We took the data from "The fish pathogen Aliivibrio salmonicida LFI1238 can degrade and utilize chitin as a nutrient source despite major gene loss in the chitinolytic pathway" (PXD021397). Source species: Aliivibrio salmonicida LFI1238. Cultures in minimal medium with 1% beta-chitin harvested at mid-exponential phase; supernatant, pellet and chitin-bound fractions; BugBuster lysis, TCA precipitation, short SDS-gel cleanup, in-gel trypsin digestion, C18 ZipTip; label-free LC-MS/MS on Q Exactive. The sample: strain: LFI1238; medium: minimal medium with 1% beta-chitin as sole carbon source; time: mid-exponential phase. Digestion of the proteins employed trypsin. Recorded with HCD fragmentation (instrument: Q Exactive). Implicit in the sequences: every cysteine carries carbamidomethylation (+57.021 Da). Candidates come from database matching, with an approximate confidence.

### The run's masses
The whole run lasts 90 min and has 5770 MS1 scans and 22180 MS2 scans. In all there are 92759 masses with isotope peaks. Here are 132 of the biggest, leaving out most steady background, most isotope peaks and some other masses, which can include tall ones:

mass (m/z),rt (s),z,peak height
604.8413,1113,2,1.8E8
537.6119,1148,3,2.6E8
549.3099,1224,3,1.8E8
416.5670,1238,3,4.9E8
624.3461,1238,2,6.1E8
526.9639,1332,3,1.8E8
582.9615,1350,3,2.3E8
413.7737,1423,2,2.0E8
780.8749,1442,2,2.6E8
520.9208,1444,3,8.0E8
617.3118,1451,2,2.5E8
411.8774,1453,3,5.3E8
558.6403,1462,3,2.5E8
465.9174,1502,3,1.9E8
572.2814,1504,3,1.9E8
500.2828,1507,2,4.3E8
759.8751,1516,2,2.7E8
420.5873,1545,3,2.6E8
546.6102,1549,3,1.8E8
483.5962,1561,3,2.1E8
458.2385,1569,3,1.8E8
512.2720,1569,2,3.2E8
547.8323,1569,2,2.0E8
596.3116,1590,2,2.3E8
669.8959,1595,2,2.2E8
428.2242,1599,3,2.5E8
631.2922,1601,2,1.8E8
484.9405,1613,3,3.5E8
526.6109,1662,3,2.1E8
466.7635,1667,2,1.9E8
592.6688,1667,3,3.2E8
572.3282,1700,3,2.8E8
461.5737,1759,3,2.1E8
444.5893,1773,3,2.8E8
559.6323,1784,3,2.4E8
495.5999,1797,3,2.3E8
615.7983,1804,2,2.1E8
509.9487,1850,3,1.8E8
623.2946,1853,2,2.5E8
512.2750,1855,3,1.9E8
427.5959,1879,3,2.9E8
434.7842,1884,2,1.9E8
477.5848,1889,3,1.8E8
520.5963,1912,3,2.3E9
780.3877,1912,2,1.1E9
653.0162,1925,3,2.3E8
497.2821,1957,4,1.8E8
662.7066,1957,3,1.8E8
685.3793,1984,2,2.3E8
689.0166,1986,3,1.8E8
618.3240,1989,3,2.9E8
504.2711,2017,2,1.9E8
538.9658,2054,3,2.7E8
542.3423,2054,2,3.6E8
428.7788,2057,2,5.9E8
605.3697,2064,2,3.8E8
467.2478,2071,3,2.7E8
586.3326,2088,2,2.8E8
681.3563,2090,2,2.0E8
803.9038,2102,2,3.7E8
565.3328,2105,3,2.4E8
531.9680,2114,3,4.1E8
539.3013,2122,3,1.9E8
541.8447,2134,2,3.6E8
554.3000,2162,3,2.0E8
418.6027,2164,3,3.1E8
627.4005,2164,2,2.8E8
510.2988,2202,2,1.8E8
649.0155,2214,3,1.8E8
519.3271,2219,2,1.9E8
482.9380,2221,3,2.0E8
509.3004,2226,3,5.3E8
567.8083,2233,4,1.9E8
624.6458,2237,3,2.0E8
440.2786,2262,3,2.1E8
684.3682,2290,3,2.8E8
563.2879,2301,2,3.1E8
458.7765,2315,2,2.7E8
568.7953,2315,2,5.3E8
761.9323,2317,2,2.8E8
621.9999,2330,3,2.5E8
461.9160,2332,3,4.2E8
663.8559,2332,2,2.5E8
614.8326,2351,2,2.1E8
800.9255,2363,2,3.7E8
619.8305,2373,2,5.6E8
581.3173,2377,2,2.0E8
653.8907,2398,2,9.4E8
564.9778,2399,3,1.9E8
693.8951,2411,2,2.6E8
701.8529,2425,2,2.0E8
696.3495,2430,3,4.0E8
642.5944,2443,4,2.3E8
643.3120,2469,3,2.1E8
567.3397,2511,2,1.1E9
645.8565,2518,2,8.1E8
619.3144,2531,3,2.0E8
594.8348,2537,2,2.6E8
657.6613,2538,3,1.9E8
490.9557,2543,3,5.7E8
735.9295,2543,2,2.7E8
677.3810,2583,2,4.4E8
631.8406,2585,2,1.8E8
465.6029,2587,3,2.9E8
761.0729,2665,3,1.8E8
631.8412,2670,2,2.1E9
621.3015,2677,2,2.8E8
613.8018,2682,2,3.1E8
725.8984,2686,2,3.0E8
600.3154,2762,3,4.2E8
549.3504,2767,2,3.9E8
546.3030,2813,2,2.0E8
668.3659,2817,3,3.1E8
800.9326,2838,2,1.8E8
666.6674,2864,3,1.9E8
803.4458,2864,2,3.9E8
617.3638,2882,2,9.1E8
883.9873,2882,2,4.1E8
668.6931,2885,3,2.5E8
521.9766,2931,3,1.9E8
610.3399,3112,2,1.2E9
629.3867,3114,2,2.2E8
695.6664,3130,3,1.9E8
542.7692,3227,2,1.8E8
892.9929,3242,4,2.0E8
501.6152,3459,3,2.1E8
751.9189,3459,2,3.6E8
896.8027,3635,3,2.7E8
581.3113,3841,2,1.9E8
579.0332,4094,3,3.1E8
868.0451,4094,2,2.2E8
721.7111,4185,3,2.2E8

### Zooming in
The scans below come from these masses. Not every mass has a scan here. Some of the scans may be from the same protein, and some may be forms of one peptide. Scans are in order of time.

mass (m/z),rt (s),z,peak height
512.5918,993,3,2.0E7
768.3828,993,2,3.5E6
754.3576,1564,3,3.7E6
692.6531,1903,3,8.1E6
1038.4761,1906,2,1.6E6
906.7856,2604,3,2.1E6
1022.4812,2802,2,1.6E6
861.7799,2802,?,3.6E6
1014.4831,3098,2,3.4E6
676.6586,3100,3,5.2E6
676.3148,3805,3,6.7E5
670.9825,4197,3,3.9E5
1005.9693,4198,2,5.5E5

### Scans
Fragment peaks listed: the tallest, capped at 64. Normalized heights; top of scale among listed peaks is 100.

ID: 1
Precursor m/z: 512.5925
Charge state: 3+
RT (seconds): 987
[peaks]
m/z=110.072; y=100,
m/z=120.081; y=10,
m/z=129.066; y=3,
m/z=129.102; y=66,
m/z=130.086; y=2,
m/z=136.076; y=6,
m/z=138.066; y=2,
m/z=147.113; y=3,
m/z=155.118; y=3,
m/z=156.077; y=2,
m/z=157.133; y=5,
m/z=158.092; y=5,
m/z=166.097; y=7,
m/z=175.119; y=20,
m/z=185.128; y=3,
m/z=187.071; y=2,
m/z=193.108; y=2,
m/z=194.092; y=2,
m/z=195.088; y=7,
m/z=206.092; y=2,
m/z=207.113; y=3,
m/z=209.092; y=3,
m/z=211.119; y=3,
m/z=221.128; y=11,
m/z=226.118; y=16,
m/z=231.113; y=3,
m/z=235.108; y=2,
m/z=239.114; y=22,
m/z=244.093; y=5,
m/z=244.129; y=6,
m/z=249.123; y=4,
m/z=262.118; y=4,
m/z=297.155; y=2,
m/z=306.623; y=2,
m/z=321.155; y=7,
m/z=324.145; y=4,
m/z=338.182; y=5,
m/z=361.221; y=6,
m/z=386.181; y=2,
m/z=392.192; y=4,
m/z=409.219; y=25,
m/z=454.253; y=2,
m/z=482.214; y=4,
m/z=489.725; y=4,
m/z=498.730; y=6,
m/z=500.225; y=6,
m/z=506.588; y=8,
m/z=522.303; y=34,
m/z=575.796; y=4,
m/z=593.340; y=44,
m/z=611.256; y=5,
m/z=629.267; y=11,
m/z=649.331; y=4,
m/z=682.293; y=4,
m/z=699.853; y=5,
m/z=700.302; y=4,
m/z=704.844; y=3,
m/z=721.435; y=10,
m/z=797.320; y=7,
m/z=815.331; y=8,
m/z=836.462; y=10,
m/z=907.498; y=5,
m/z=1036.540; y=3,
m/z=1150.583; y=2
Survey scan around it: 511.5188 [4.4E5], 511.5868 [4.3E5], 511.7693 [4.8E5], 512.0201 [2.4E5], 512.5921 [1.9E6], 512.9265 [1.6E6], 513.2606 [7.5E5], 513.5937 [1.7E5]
Candidate: HTFNEADKAIAYR - 0.99
From: Cytochrome c (VSAL_II0462, B6ER86)
What each peak is:
* 110.07 = imm H
* 120.08 = imm F
* 136.08 = imm Y
* 157.13 = internal-AI-CO
* 158.09 = y(1)-NH3
* 175.12 = y(1)
* 185.13 = internal-AI
* 187.07 = internal-AD
* 207.11 = internal-AY-CO
* 211.12 = a(2)
* 221.13 = internal-TF-CO
* 231.11 = internal-TF-H2O
* 235.11 = internal-AY
* 239.11 = b(2)
* 244.09 = internal-NE
* 244.13 = internal-DK
* 249.12 = internal-TF
* 262.12 = internal-FN
* 306.62 = b(5)-NH3++
* 321.16 = y(2)-NH3
* 338.18 = y(2)
* 361.22 = y(6)++
* 386.18 = b(3)
* 392.19 = y(3)-NH3
* 409.22 = y(3)
* 454.25 = y(8)++
* 482.21 = b(4)-H2O
* 498.73 = b(9)-H2O++
* 500.23 = b(4)
* 506.59 = precursor-H2O+++
* 522.30 = y(4)
* 575.80 = y(10)++
* 593.34 = y(5)
* 611.26 = b(5)-H2O
* 629.27 = b(5)
* 649.33 = y(11)++
* 682.29 = b(6)-H2O
* 699.85 = y(12)++
* 700.30 = b(6)
* 721.44 = y(6)
* 797.32 = b(7)-H2O
* 815.33 = b(7)
* 836.46 = y(7)
* 907.50 = y(8)
* 1036.54 = y(9)
* 1150.58 = y(10)

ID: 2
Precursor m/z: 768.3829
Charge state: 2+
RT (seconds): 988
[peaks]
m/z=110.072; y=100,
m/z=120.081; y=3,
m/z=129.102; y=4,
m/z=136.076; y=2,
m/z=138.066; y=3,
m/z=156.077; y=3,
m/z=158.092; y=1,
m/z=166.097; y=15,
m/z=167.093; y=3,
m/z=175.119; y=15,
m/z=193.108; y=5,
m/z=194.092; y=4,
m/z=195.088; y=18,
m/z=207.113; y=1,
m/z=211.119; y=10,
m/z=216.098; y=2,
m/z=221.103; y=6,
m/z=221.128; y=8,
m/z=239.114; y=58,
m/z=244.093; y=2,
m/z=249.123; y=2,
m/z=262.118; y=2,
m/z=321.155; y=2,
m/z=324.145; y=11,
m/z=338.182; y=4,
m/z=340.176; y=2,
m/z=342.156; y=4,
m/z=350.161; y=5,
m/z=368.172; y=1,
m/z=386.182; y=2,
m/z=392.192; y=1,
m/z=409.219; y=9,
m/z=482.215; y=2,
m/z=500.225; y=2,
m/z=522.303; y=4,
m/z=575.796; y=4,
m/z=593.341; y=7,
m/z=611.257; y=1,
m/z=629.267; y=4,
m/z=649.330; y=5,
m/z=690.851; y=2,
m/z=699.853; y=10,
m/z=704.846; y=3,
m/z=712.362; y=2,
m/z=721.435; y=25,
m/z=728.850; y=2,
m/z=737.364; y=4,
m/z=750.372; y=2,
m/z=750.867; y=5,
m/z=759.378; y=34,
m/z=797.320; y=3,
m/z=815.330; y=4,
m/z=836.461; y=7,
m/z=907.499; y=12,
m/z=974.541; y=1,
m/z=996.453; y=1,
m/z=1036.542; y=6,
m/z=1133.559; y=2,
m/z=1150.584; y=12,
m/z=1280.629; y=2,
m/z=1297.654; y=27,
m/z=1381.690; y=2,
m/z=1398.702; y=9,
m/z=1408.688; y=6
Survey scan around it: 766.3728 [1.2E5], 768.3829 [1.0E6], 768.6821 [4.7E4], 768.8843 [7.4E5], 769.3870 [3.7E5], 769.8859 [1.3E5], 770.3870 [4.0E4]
Same neutral mass as scan 1, at another charge and at about the same time. The peaks in common include that scan's y(6), y(7), y(8), y(9), y(10), y(10)++, y(11)++ and y(12)++.
Candidate: HTFNEADKAIAYR - 0.99
From: Cytochrome c (VSAL_II0462, B6ER86)
What each peak is:
* 110.07 = imm H
* 120.08 = imm F
* 136.08 = imm Y
* 158.09 = y(1)-NH3
* 175.12 = y(1)
* 211.12 = a(2)
* 216.10 = internal-NE-CO
* 221.10 = b(2)-H2O
* 221.13 = internal-TF-CO
* 239.11 = b(2)
* 244.09 = internal-NE
* 249.12 = internal-TF
* 262.12 = internal-FN
* 321.16 = y(2)-NH3
* 338.18 = y(2)
* 368.17 = b(3)-H2O
* 386.18 = b(3)
* 392.19 = y(3)-NH3
* 409.22 = y(3)
* 482.22 = b(4)-H2O
* 500.23 = b(4)
* 522.30 = y(4)
* 575.80 = y(10)++
* 593.34 = y(5)
* 611.26 = b(5)-H2O
* 629.27 = b(5)
* 649.33 = y(11)++
* 690.85 = y(12)-H2O++
* 699.85 = y(12)++
* 721.44 = y(6)
* 759.38 = precursor-H2O++
* 797.32 = b(7)-H2O
* 815.33 = b(7)
* 836.46 = y(7)
* 907.50 = y(8)
* 996.45 = b(9)-H2O
* 1036.54 = y(9)
* 1133.56 = y(10)-NH3
* 1150.58 = y(10)
* 1280.63 = y(11)-NH3
* 1297.65 = y(11)
* 1398.70 = y(12)

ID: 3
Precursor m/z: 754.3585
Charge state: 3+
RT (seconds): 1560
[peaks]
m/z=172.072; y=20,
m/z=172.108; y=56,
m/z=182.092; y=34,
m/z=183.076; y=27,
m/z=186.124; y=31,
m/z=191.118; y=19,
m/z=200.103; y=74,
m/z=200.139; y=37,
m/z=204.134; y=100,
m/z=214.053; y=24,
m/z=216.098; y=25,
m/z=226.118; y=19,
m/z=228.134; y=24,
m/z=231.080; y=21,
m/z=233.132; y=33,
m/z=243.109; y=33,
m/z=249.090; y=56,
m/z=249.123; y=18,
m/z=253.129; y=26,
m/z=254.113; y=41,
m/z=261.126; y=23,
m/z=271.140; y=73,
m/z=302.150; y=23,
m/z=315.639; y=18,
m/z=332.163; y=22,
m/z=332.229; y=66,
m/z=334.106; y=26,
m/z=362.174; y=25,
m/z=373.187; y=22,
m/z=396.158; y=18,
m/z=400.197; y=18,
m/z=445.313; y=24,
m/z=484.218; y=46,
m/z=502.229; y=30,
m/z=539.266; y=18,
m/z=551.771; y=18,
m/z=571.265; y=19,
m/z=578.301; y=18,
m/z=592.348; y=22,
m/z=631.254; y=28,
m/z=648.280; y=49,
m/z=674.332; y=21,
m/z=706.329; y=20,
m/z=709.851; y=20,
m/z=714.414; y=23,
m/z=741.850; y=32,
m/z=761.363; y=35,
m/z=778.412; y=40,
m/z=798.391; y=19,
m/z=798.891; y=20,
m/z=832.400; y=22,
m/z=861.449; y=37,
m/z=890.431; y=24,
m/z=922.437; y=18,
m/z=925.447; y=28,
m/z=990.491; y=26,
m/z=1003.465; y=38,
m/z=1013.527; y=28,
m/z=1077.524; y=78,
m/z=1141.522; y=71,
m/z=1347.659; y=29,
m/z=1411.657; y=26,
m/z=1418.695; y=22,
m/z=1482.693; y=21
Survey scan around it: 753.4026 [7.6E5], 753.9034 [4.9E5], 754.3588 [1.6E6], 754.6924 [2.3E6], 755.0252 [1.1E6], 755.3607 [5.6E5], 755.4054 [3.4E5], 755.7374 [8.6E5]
Candidate: QAAFTM[+15.9949]IAGNVSEM[+31.9898]GEMIKGK - 0.55; QAAFTM[+15.9949]IAGNVSEMGEM[+31.9898]IKGK - 0.35
From: Cytochrome c (VSAL_II0462, B6ER86)
What each peak is (first sequence):
* 172.07 = internal-GN
* 172.11 = a(2)
* 182.09 = b(2)-H2O
* 183.08 = b(2)-NH3
* 186.12 = y(2)-H2O
* 200.10 = b(2)
* 204.13 = y(2)
* 231.08 = internal-TM[+15.9949]-H2O
* 233.13 = internal-M[+15.9949]I-CO
* 243.11 = internal-AGN
* 249.09 = internal-TM[+15.9949]
* 249.12 = internal-FT
* 253.13 = b(3)-H2O
* 254.11 = b(3)-NH3
* 261.13 = internal-M[+15.9949]I
* 271.14 = b(3)
* 332.16 = internal-M[+15.9949]IA
* 332.23 = y(3)
* 362.17 = internal-TM[+15.9949]I
* 396.16 = internal-FTM[+15.9949]
* 400.20 = b(4)-H2O
* 445.31 = y(4)
* 502.23 = b(5)-NH3
* 571.27 = y(10)++
* 648.28 = b(6)-H2O
* 706.33 = y(13)++
* 741.85 = y(14)++
* 761.36 = b(7)-H2O
* 798.39 = y(15)++
* 798.89 = y(15)++ isotope
* 832.40 = b(8)-H2O
* 890.43 = y(17)-CH4SO++
* 922.44 = y(17)++
* 925.45 = y(8)
* 1003.47 = b(10)-H2O
* 1141.52 = y(10)
* 1411.66 = y(13)
* 1482.69 = y(14)

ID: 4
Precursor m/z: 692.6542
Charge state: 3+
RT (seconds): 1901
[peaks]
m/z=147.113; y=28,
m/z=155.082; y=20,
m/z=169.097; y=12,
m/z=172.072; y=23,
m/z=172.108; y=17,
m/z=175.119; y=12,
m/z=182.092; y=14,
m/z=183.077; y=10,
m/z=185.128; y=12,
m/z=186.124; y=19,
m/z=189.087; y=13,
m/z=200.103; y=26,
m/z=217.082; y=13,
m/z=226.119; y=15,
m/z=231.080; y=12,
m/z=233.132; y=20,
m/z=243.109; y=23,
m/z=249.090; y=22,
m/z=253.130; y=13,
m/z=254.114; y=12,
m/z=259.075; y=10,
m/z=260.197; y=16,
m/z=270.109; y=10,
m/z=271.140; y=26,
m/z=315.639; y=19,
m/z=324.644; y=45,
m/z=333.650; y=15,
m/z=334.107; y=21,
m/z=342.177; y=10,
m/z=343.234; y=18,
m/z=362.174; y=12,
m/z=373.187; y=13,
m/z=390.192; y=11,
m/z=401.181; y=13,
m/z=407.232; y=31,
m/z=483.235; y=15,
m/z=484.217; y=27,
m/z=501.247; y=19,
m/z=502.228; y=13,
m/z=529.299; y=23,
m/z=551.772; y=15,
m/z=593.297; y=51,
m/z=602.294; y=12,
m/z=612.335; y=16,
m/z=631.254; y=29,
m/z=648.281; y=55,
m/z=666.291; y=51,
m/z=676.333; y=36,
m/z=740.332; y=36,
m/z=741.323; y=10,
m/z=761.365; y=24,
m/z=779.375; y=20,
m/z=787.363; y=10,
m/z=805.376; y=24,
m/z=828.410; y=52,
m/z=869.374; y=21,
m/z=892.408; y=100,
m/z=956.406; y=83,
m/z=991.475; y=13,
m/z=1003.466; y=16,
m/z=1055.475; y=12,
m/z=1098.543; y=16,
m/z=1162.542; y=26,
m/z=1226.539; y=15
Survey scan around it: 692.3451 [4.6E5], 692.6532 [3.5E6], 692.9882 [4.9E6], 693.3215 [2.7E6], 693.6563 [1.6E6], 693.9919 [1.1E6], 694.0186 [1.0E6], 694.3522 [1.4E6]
Candidate: QAAFTM[+15.9949]IAGNVSEMGEM[+31.9898]IK - 0.50; QAAFTM[+15.9949]IAGNVSEM[+31.9898]GEMIK - 0.35
From: Cytochrome c (VSAL_II0462, B6ER86)
What each peak is (first sequence):
* 147.11 = y(1)
* 172.11 = a(2)
* 182.09 = b(2)-H2O
* 183.08 = b(2)-NH3
* 200.10 = b(2)
* 243.11 = internal-AGN
* 253.13 = b(3)-H2O
* 254.11 = b(3)-NH3
* 260.20 = y(2)
* 271.14 = b(3)
* 342.18 = internal-AGNV
* 362.17 = internal-TM[+15.9949]I
* 401.18 = b(4)-NH3
* 501.25 = b(5)-H2O
* 502.23 = b(5)-NH3
* 602.29 = b(6)-CH4SO
* 648.28 = b(6)-H2O
* 666.29 = b(6)
* 740.33 = y(6)
* 761.37 = b(7)-H2O
* 779.38 = b(7)
* 869.37 = y(7)
* 956.41 = y(8)
* 1003.47 = b(10)-H2O
* 1055.48 = y(9)
* 1226.54 = y(11)

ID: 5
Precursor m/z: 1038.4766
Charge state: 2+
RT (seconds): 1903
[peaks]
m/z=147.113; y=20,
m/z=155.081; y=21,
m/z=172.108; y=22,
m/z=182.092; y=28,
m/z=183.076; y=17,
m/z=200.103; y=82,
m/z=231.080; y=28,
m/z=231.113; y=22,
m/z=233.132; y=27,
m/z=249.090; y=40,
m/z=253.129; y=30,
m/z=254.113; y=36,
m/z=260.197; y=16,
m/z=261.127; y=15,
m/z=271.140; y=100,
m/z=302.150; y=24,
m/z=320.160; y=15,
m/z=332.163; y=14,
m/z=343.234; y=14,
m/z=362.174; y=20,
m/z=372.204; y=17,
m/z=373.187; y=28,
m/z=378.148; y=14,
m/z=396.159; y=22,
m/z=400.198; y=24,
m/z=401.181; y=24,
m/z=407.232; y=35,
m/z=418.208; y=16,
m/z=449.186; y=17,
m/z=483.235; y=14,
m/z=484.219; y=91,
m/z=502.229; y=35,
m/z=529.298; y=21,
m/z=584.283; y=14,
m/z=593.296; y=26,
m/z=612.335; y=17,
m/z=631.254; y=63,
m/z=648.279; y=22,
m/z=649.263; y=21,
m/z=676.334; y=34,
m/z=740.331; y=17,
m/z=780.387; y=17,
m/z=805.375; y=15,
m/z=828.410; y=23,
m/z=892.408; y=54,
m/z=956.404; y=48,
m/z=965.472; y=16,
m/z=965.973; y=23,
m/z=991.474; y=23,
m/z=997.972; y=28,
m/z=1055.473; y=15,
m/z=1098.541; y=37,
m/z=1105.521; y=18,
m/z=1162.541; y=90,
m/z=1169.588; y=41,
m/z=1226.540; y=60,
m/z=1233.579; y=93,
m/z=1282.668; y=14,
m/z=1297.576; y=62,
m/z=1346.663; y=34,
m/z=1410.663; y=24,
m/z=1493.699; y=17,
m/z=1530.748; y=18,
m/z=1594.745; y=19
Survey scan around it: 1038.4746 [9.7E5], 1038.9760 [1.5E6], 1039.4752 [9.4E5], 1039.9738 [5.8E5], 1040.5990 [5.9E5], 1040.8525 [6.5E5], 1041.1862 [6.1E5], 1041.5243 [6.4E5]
Candidate: QAAFTM[+15.9949]IAGNVSEM[+31.9898]GEMIK - 0.50; QAAFTM[+15.9949]IAGNVSEMGEM[+31.9898]IK - 0.40
From: Cytochrome c (VSAL_II0462, B6ER86)
What each peak is (first sequence):
* 147.11 = y(1)
* 172.11 = a(2)
* 182.09 = b(2)-H2O
* 183.08 = b(2)-NH3
* 200.10 = b(2)
* 253.13 = b(3)-H2O
* 254.11 = b(3)-NH3
* 260.20 = y(2)
* 271.14 = b(3)
* 302.15 = internal-AFT-H2O
* 320.16 = internal-AFT
* 332.16 = internal-M[+15.9949]IA
* 362.17 = internal-TM[+15.9949]I
* 378.15 = internal-FTM[+15.9949]-H2O
* 396.16 = internal-FTM[+15.9949]
* 400.20 = b(4)-H2O
* 401.18 = b(4)-NH3
* 418.21 = b(4)
* 502.23 = b(5)-NH3
* 648.28 = b(6)-H2O
* 649.26 = b(6)-NH3
* 740.33 = y(6)
* 956.40 = y(8)
* 1055.47 = y(9)
* 1226.54 = y(11)
* 1297.58 = y(12)
* 1410.66 = y(13)
* 1493.70 = y(14)-CH4SO
* 1594.75 = y(15)-CH4SO

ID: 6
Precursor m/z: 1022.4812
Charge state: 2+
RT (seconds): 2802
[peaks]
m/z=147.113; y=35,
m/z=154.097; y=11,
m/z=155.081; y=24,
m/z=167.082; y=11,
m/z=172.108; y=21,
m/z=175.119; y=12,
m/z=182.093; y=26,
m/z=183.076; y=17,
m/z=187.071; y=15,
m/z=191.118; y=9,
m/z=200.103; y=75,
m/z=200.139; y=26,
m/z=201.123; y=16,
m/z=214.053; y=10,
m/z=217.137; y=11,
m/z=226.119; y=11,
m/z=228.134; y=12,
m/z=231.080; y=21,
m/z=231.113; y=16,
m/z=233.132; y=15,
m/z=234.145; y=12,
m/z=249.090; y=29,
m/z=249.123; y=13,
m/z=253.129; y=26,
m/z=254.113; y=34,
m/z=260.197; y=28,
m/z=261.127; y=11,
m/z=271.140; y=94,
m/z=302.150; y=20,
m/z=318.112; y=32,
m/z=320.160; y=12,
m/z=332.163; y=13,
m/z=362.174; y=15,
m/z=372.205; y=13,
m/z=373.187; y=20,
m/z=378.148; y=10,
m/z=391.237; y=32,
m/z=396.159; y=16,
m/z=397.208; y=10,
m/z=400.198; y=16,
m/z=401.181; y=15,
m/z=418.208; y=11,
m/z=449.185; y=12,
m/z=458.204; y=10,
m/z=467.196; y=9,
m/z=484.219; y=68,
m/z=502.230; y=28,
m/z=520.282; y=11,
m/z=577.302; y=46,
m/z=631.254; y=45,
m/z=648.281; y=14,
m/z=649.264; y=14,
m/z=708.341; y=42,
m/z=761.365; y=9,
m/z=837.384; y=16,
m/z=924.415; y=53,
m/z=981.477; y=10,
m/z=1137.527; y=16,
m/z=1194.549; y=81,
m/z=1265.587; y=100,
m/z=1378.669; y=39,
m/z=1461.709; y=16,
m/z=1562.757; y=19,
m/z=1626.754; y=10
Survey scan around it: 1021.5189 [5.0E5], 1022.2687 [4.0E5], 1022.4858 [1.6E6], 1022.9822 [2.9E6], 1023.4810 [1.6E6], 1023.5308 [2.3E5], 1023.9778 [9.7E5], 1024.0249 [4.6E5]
Candidate: QAAFTM[+15.9949]IAGNVSEMGEMIK - 0.99
From: Cytochrome c (VSAL_II0462, B6ER86)
What each peak is:
* 147.11 = y(1)
* 172.11 = a(2)
* 182.09 = b(2)-H2O
* 183.08 = b(2)-NH3
* 187.07 = internal-GE
* 200.10 = b(2)
* 231.08 = internal-TM[+15.9949]-H2O
* 231.11 = internal-FT-H2O
* 233.13 = internal-M[+15.9949]I-CO
* 249.09 = internal-TM[+15.9949]
* 249.12 = internal-FT
* 253.13 = b(3)-H2O
* 254.11 = b(3)-NH3
* 260.20 = y(2)
* 261.13 = internal-M[+15.9949]I
* 271.14 = b(3)
* 302.15 = internal-AFT-H2O
* 318.11 = internal-EMG
* 320.16 = internal-AFT
* 332.16 = internal-M[+15.9949]IA
* 362.17 = internal-TM[+15.9949]I
* 378.15 = internal-FTM[+15.9949]-H2O
* 391.24 = y(3)
* 396.16 = internal-FTM[+15.9949]
* 400.20 = b(4)-H2O
* 401.18 = b(4)-NH3
* 418.21 = b(4)
* 467.20 = internal-AFTM[+15.9949]
* 502.23 = b(5)-NH3
* 520.28 = y(4)
* 577.30 = y(5)
* 648.28 = b(6)-H2O
* 649.26 = b(6)-NH3
* 708.34 = y(6)
* 761.37 = b(7)-H2O
* 837.38 = y(7)
* 924.42 = y(8)
* 1137.53 = y(10)
* 1194.55 = y(11)
* 1265.59 = y(12)
* 1378.67 = y(13)
* 1461.71 = y(14)-CH4SO
* 1562.76 = y(15)-CH4SO
* 1626.75 = y(15)

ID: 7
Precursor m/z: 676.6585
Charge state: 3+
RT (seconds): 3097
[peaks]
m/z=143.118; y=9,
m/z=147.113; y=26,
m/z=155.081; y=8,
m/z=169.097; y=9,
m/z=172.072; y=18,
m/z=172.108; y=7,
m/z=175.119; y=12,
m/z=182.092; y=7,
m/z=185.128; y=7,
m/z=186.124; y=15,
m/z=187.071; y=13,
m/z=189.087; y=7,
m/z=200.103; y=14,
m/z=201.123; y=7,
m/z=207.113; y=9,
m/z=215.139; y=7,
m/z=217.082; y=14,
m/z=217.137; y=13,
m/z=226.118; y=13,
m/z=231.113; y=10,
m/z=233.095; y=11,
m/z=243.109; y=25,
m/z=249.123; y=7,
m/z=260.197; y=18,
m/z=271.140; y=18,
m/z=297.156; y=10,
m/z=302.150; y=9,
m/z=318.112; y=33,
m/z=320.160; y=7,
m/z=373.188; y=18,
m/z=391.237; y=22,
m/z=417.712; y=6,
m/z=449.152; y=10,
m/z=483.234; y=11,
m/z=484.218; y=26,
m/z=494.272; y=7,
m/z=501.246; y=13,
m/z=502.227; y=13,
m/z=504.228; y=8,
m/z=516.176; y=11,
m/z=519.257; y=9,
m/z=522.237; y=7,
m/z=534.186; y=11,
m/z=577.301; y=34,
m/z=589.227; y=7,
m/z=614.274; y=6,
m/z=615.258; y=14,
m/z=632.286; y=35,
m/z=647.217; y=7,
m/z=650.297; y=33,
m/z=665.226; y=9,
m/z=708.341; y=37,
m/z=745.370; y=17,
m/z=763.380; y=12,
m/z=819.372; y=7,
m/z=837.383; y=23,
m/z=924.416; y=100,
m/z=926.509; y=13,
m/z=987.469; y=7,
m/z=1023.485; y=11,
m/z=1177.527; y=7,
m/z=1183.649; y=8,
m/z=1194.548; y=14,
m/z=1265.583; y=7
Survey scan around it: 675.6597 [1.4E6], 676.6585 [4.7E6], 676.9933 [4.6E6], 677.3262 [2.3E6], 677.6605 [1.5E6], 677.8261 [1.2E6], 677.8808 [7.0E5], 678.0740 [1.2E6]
Relative to scan 6, the neutral mass is about 15.99 Da lighter. Shared peaks include scan 6's y(2), y(3), y(5), y(6), y(7), y(8), y(11) and y(12).
Candidate: QAAFTMIAGNVSEMGEMIK - 0.99
From: Cytochrome c (VSAL_II0462, B6ER86)
What each peak is:
* 147.11 = y(1)
* 172.07 = internal-GN
* 172.11 = a(2)
* 182.09 = b(2)-H2O
* 185.13 = internal-IA
* 187.07 = internal-GE
* 189.09 = internal-SE-CO
* 200.10 = b(2)
* 217.08 = internal-SE
* 231.11 = internal-FT-H2O
* 233.10 = internal-TM
* 243.11 = internal-AGN
* 249.12 = internal-FT
* 260.20 = y(2)
* 271.14 = b(3)
* 302.15 = internal-AFT-H2O
* 318.11 = internal-EMG
* 320.16 = internal-AFT
* 373.19 = internal-MIAG
* 391.24 = y(3)
* 449.15 = internal-MGEM
* 501.25 = b(5)-H2O
* 502.23 = b(5)-NH3
* 519.26 = b(5)
* 577.30 = y(5)
* 632.29 = b(6)-H2O
* 650.30 = b(6)
* 708.34 = y(6)
* 745.37 = b(7)-H2O
* 763.38 = b(7)
* 819.37 = y(7)-H2O
* 837.38 = y(7)
* 924.42 = y(8)
* 987.47 = b(10)-H2O
* 1023.49 = y(9)
* 1177.53 = y(11)-NH3
* 1194.55 = y(11)
* 1265.58 = y(12)

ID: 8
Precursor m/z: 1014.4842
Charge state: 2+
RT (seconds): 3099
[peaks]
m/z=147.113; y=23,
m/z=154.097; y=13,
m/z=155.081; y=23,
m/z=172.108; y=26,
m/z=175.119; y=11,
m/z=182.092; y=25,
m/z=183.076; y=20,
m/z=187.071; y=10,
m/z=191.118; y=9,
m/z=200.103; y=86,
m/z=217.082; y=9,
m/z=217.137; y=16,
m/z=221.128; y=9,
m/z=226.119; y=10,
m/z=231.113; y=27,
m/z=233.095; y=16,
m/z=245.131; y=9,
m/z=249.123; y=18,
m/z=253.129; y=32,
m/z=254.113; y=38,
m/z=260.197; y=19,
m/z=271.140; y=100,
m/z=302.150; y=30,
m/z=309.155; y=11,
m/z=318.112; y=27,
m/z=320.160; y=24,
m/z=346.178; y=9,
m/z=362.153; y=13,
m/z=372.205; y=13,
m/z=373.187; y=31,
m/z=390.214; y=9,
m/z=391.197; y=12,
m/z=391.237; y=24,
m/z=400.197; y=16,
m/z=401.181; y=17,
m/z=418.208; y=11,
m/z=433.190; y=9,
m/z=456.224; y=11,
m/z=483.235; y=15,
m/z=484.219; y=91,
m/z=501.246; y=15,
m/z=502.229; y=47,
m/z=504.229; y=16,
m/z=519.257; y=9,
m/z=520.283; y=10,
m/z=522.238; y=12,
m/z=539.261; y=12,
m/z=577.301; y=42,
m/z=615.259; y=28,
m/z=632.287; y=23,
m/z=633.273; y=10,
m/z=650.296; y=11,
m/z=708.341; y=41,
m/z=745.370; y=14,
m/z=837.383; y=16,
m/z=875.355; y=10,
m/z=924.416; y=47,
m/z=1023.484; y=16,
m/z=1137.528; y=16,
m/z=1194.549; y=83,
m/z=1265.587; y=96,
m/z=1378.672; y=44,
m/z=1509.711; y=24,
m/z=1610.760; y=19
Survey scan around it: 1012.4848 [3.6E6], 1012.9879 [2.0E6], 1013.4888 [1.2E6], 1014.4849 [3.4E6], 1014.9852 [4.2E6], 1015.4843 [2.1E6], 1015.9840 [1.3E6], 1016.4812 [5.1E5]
The same neutral mass as scan 7, at another charge and at about the same time. The peaks in common include scan 7's y(3), y(5), y(6), y(7), y(8), y(9), y(11) and y(12).
Candidate: QAAFTMIAGNVSEMGEMIK - 0.99
From: Cytochrome c (VSAL_II0462, B6ER86)
What each peak is:
* 147.11 = y(1)
* 172.11 = a(2)
* 182.09 = b(2)-H2O
* 183.08 = b(2)-NH3
* 187.07 = internal-GE
* 200.10 = b(2)
* 217.08 = internal-SE
* 217.14 = internal-MI-CO
* 221.13 = internal-FT-CO
* 231.11 = internal-FT-H2O
* 233.10 = internal-TM
* 245.13 = internal-MI
* 249.12 = internal-FT
* 253.13 = b(3)-H2O
* 254.11 = b(3)-NH3
* 260.20 = y(2)
* 271.14 = b(3)
* 302.15 = internal-AFT-H2O
* 318.11 = internal-EMG
* 320.16 = internal-AFT
* 346.18 = internal-TMI
* 390.21 = a(4)
* 391.20 = internal-AAFT
* 391.24 = y(3)
* 400.20 = b(4)-H2O
* 401.18 = b(4)-NH3
* 418.21 = b(4)
* 501.25 = b(5)-H2O
* 502.23 = b(5)-NH3
* 519.26 = b(5)
* 520.28 = y(4)
* 577.30 = y(5)
* 632.29 = b(6)-H2O
* 633.27 = b(6)-NH3
* 650.30 = b(6)
* 708.34 = y(6)
* 745.37 = b(7)-H2O
* 837.38 = y(7)
* 924.42 = y(8)
* 1023.48 = y(9)
* 1137.53 = y(10)
* 1194.55 = y(11)
* 1265.59 = y(12)
* 1378.67 = y(13)
* 1509.71 = y(14)
* 1610.76 = y(15)

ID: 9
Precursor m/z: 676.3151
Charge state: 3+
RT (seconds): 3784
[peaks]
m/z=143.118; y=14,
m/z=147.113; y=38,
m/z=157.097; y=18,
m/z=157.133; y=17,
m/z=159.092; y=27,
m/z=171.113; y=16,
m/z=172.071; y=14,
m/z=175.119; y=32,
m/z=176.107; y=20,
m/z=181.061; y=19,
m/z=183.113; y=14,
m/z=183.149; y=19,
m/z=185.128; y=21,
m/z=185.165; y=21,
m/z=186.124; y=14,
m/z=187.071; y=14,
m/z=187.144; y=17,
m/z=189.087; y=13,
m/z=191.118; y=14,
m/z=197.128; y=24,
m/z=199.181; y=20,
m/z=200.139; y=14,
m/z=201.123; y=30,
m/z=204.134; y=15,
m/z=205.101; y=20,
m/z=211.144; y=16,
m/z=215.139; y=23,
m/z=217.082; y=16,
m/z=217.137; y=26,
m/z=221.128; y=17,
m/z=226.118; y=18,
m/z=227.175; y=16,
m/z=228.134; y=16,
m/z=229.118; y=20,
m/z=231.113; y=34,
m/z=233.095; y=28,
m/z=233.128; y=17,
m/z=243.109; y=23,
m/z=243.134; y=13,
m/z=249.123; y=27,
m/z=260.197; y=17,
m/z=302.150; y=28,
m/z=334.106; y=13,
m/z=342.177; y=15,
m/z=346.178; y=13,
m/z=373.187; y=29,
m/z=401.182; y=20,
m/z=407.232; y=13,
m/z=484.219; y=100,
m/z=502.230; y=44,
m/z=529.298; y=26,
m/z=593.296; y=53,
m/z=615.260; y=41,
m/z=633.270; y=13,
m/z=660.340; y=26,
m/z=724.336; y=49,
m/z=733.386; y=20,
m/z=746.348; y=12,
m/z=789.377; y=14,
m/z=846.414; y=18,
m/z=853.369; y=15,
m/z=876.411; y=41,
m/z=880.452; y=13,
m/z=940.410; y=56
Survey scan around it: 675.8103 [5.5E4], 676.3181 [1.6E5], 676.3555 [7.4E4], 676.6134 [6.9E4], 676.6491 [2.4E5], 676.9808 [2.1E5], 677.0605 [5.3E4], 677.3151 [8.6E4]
Compared with scan 6, the neutral mass is about 17.02 Da lighter. Shared peaks include scan 6's y(1) and y(2). Shifted by that mass: scan 6's b(4) to 401.18.
Candidate: [-17.0265]-QAAFTMIAGNVSEMGEM[+15.9949]IK - 0.99
From: Cytochrome c (VSAL_II0462, B6ER86)
What each peak is:
* 147.11 = y(1)
* 226.12 = a(3)
* 243.11 = internal-AGN
* 260.20 = y(2)
* 334.11 = internal-GEM[+15.9949]
* 342.18 = internal-AGNV
* 346.18 = internal-TMI
* 373.19 = a(4)
* 401.18 = b(4)
* 407.23 = y(3)
* 484.22 = b(5)-H2O
* 502.23 = b(5)
* 529.30 = y(5)-CH4SO
* 593.30 = y(5)
* 615.26 = b(6)-H2O
* 633.27 = b(6)
* 660.34 = y(6)-CH4SO
* 724.34 = y(6)
* 746.35 = b(7)
* 789.38 = y(7)-CH4SO
* 876.41 = y(8)-CH4SO
* 940.41 = y(8)

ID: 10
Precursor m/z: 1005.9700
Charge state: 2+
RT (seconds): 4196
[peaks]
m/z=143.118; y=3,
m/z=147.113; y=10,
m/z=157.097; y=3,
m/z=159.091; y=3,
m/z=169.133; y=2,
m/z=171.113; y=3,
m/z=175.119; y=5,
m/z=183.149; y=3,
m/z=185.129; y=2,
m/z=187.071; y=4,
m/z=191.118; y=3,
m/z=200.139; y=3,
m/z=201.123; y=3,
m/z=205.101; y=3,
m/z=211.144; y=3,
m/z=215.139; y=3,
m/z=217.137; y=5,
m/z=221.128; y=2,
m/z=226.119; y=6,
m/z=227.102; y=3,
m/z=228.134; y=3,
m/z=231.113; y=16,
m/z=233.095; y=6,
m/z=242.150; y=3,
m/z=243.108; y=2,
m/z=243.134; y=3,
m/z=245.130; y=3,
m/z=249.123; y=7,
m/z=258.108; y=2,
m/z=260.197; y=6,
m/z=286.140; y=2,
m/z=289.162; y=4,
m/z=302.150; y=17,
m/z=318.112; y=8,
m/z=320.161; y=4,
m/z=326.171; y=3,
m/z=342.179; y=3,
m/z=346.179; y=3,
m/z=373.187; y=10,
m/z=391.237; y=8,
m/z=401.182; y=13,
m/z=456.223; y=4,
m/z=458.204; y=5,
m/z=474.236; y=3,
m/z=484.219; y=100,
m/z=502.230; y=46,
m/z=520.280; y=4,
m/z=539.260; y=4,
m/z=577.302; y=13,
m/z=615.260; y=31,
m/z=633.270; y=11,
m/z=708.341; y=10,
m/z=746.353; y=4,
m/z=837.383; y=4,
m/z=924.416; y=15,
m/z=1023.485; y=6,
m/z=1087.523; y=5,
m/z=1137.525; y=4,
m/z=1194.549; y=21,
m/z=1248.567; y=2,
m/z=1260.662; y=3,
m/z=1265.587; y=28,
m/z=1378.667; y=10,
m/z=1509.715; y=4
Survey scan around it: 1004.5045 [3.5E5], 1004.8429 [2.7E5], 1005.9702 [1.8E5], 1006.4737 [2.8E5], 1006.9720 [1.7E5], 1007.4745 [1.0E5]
Relative to scan 9, the neutral mass is about 16.00 Da lighter. The peaks in common include scan 9's b(4), b(5), b(6), b(7), y(1) and y(2). Shifted by that mass: scan 9's y(3) to 391.24, y(5) to 577.30, y(6) to 708.34, y(8) to 924.42.
Candidate: [-17.0265]-QAAFTMIAGNVSEMGEMIK - 0.99
From: Cytochrome c (VSAL_II0462, B6ER86)
What each peak is:
* 147.11 = y(1)
* 185.13 = internal-IA
* 187.07 = internal-GE
* 205.10 = internal-TM-CO
* 217.14 = internal-MI-CO
* 221.13 = internal-FT-CO
* 226.12 = a(3)
* 231.11 = internal-FT-H2O
* 233.10 = internal-TM
* 242.15 = internal-IAG
* 243.11 = internal-AGN
* 245.13 = internal-MI
* 249.12 = internal-FT
* 260.20 = y(2)
* 302.15 = internal-AFT-H2O
* 318.11 = internal-EMG
* 320.16 = internal-AFT
* 342.18 = internal-AGNV
* 346.18 = internal-TMI
* 373.19 = a(4)
* 391.24 = y(3)
* 401.18 = b(4)
* 474.24 = a(5)
* 484.22 = b(5)-H2O
* 502.23 = b(5)
* 520.28 = y(4)
* 577.30 = y(5)
* 615.26 = b(6)-H2O
* 633.27 = b(6)
* 708.34 = y(6)
* 746.35 = b(7)
* 837.38 = y(7)
* 924.42 = y(8)
* 1023.49 = y(9)
* 1087.52 = b(11)
* 1137.53 = y(10)
* 1194.55 = y(11)
* 1248.57 = y(12)-NH3
* 1265.59 = y(12)
* 1378.67 = y(13)
* 1509.72 = y(14)

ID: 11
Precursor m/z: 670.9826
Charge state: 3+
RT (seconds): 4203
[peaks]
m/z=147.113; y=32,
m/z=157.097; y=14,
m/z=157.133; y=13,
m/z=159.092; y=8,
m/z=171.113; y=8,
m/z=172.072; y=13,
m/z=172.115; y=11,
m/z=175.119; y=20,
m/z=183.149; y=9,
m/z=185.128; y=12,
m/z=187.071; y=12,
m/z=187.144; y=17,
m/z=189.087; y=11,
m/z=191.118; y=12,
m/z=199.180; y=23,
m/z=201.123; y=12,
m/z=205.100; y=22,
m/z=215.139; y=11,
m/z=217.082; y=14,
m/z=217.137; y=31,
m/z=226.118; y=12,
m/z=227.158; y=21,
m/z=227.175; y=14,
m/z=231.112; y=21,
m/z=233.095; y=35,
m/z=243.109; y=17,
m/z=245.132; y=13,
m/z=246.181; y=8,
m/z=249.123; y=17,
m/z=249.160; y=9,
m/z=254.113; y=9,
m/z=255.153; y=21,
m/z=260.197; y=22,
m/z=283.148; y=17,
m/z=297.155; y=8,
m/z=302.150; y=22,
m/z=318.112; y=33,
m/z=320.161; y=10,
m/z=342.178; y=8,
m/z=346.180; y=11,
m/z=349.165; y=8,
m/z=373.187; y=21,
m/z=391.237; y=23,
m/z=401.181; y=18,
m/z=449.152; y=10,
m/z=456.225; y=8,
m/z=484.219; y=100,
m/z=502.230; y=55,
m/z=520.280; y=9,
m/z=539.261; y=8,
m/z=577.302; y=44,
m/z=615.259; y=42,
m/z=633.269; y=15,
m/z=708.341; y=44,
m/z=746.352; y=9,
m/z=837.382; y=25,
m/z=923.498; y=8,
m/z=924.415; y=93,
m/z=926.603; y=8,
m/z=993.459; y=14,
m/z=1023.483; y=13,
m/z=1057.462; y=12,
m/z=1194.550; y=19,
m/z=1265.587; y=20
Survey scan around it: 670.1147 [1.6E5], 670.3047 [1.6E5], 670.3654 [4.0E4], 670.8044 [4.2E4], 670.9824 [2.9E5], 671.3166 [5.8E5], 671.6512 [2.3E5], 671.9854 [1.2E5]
The same neutral mass as scan 10, in a different charge state and at about the same time. Recurring here: that scan's y(4), y(5), y(6), y(7), y(8), y(9), y(11) and y(12).
Candidate: [-17.0265]-QAAFTMIAGNVSEMGEMIK - 0.99
From: Cytochrome c (VSAL_II0462, B6ER86)
What each peak is:
* 147.11 = y(1)
* 157.13 = internal-IA-CO
* 172.07 = internal-GN
* 185.13 = internal-IA
* 187.07 = internal-GE
* 189.09 = internal-SE-CO
* 205.10 = internal-TM-CO
* 217.08 = internal-SE
* 217.14 = internal-MI-CO
* 226.12 = a(3)
* 231.11 = internal-FT-H2O
* 233.10 = internal-TM
* 243.11 = internal-AGN
* 245.13 = internal-MI
* 249.12 = internal-FT
* 254.11 = b(3)
* 260.20 = y(2)
* 302.15 = internal-AFT-H2O
* 318.11 = internal-EMG
* 320.16 = internal-AFT
* 342.18 = internal-AGNV
* 346.18 = internal-TMI
* 373.19 = a(4)
* 391.24 = y(3)
* 401.18 = b(4)
* 449.15 = internal-MGEM
* 484.22 = b(5)-H2O
* 502.23 = b(5)
* 520.28 = y(4)
* 577.30 = y(5)
* 615.26 = b(6)-H2O
* 633.27 = b(6)
* 708.34 = y(6)
* 746.35 = b(7)
* 837.38 = y(7)
* 924.42 = y(8)
* 1023.48 = y(9)
* 1194.55 = y(11)
* 1265.59 = y(12)

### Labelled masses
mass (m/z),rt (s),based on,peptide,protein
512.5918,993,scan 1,HTFNEADKAIAYR,Cytochrome c (B6ER86)
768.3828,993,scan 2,HTFNEADKAIAYR,Cytochrome c (B6ER86)
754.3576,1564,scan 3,QAAFTM[+15.9949]IAGNVSEM[+31.9898]GEMIKGK (site uncertain),Cytochrome c (B6ER86)
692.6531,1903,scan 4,QAAFTM[+15.9949]IAGNVSEMGEM[+31.9898]IK (site uncertain),Cytochrome c (B6ER86)
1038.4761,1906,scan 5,QAAFTM[+15.9949]IAGNVSEM[+31.9898]GEMIK (site uncertain),Cytochrome c (B6ER86)
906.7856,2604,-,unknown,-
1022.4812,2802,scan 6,QAAFTM[+15.9949]IAGNVSEMGEMIK,Cytochrome c (B6ER86)
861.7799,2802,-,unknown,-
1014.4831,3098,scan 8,QAAFTMIAGNVSEMGEMIK,Cytochrome c (B6ER86)
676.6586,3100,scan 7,QAAFTMIAGNVSEMGEMIK,Cytochrome c (B6ER86)
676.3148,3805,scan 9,[-17.0265]-QAAFTMIAGNVSEMGEM[+15.9949]IK,Cytochrome c (B6ER86)
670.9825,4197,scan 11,[-17.0265]-QAAFTMIAGNVSEMGEMIK,Cytochrome c (B6ER86)
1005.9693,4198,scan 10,[-17.0265]-QAAFTMIAGNVSEMGEMIK,Cytochrome c (B6ER86)

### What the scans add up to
- Scans 1, 2, 3, 4, 5, 6, 7, 8, 9, 10 and 11: 3 peptides of Cytochrome c (VSAL_II0462, B6ER86). These scans cover residues 26-59 of its 155 residues.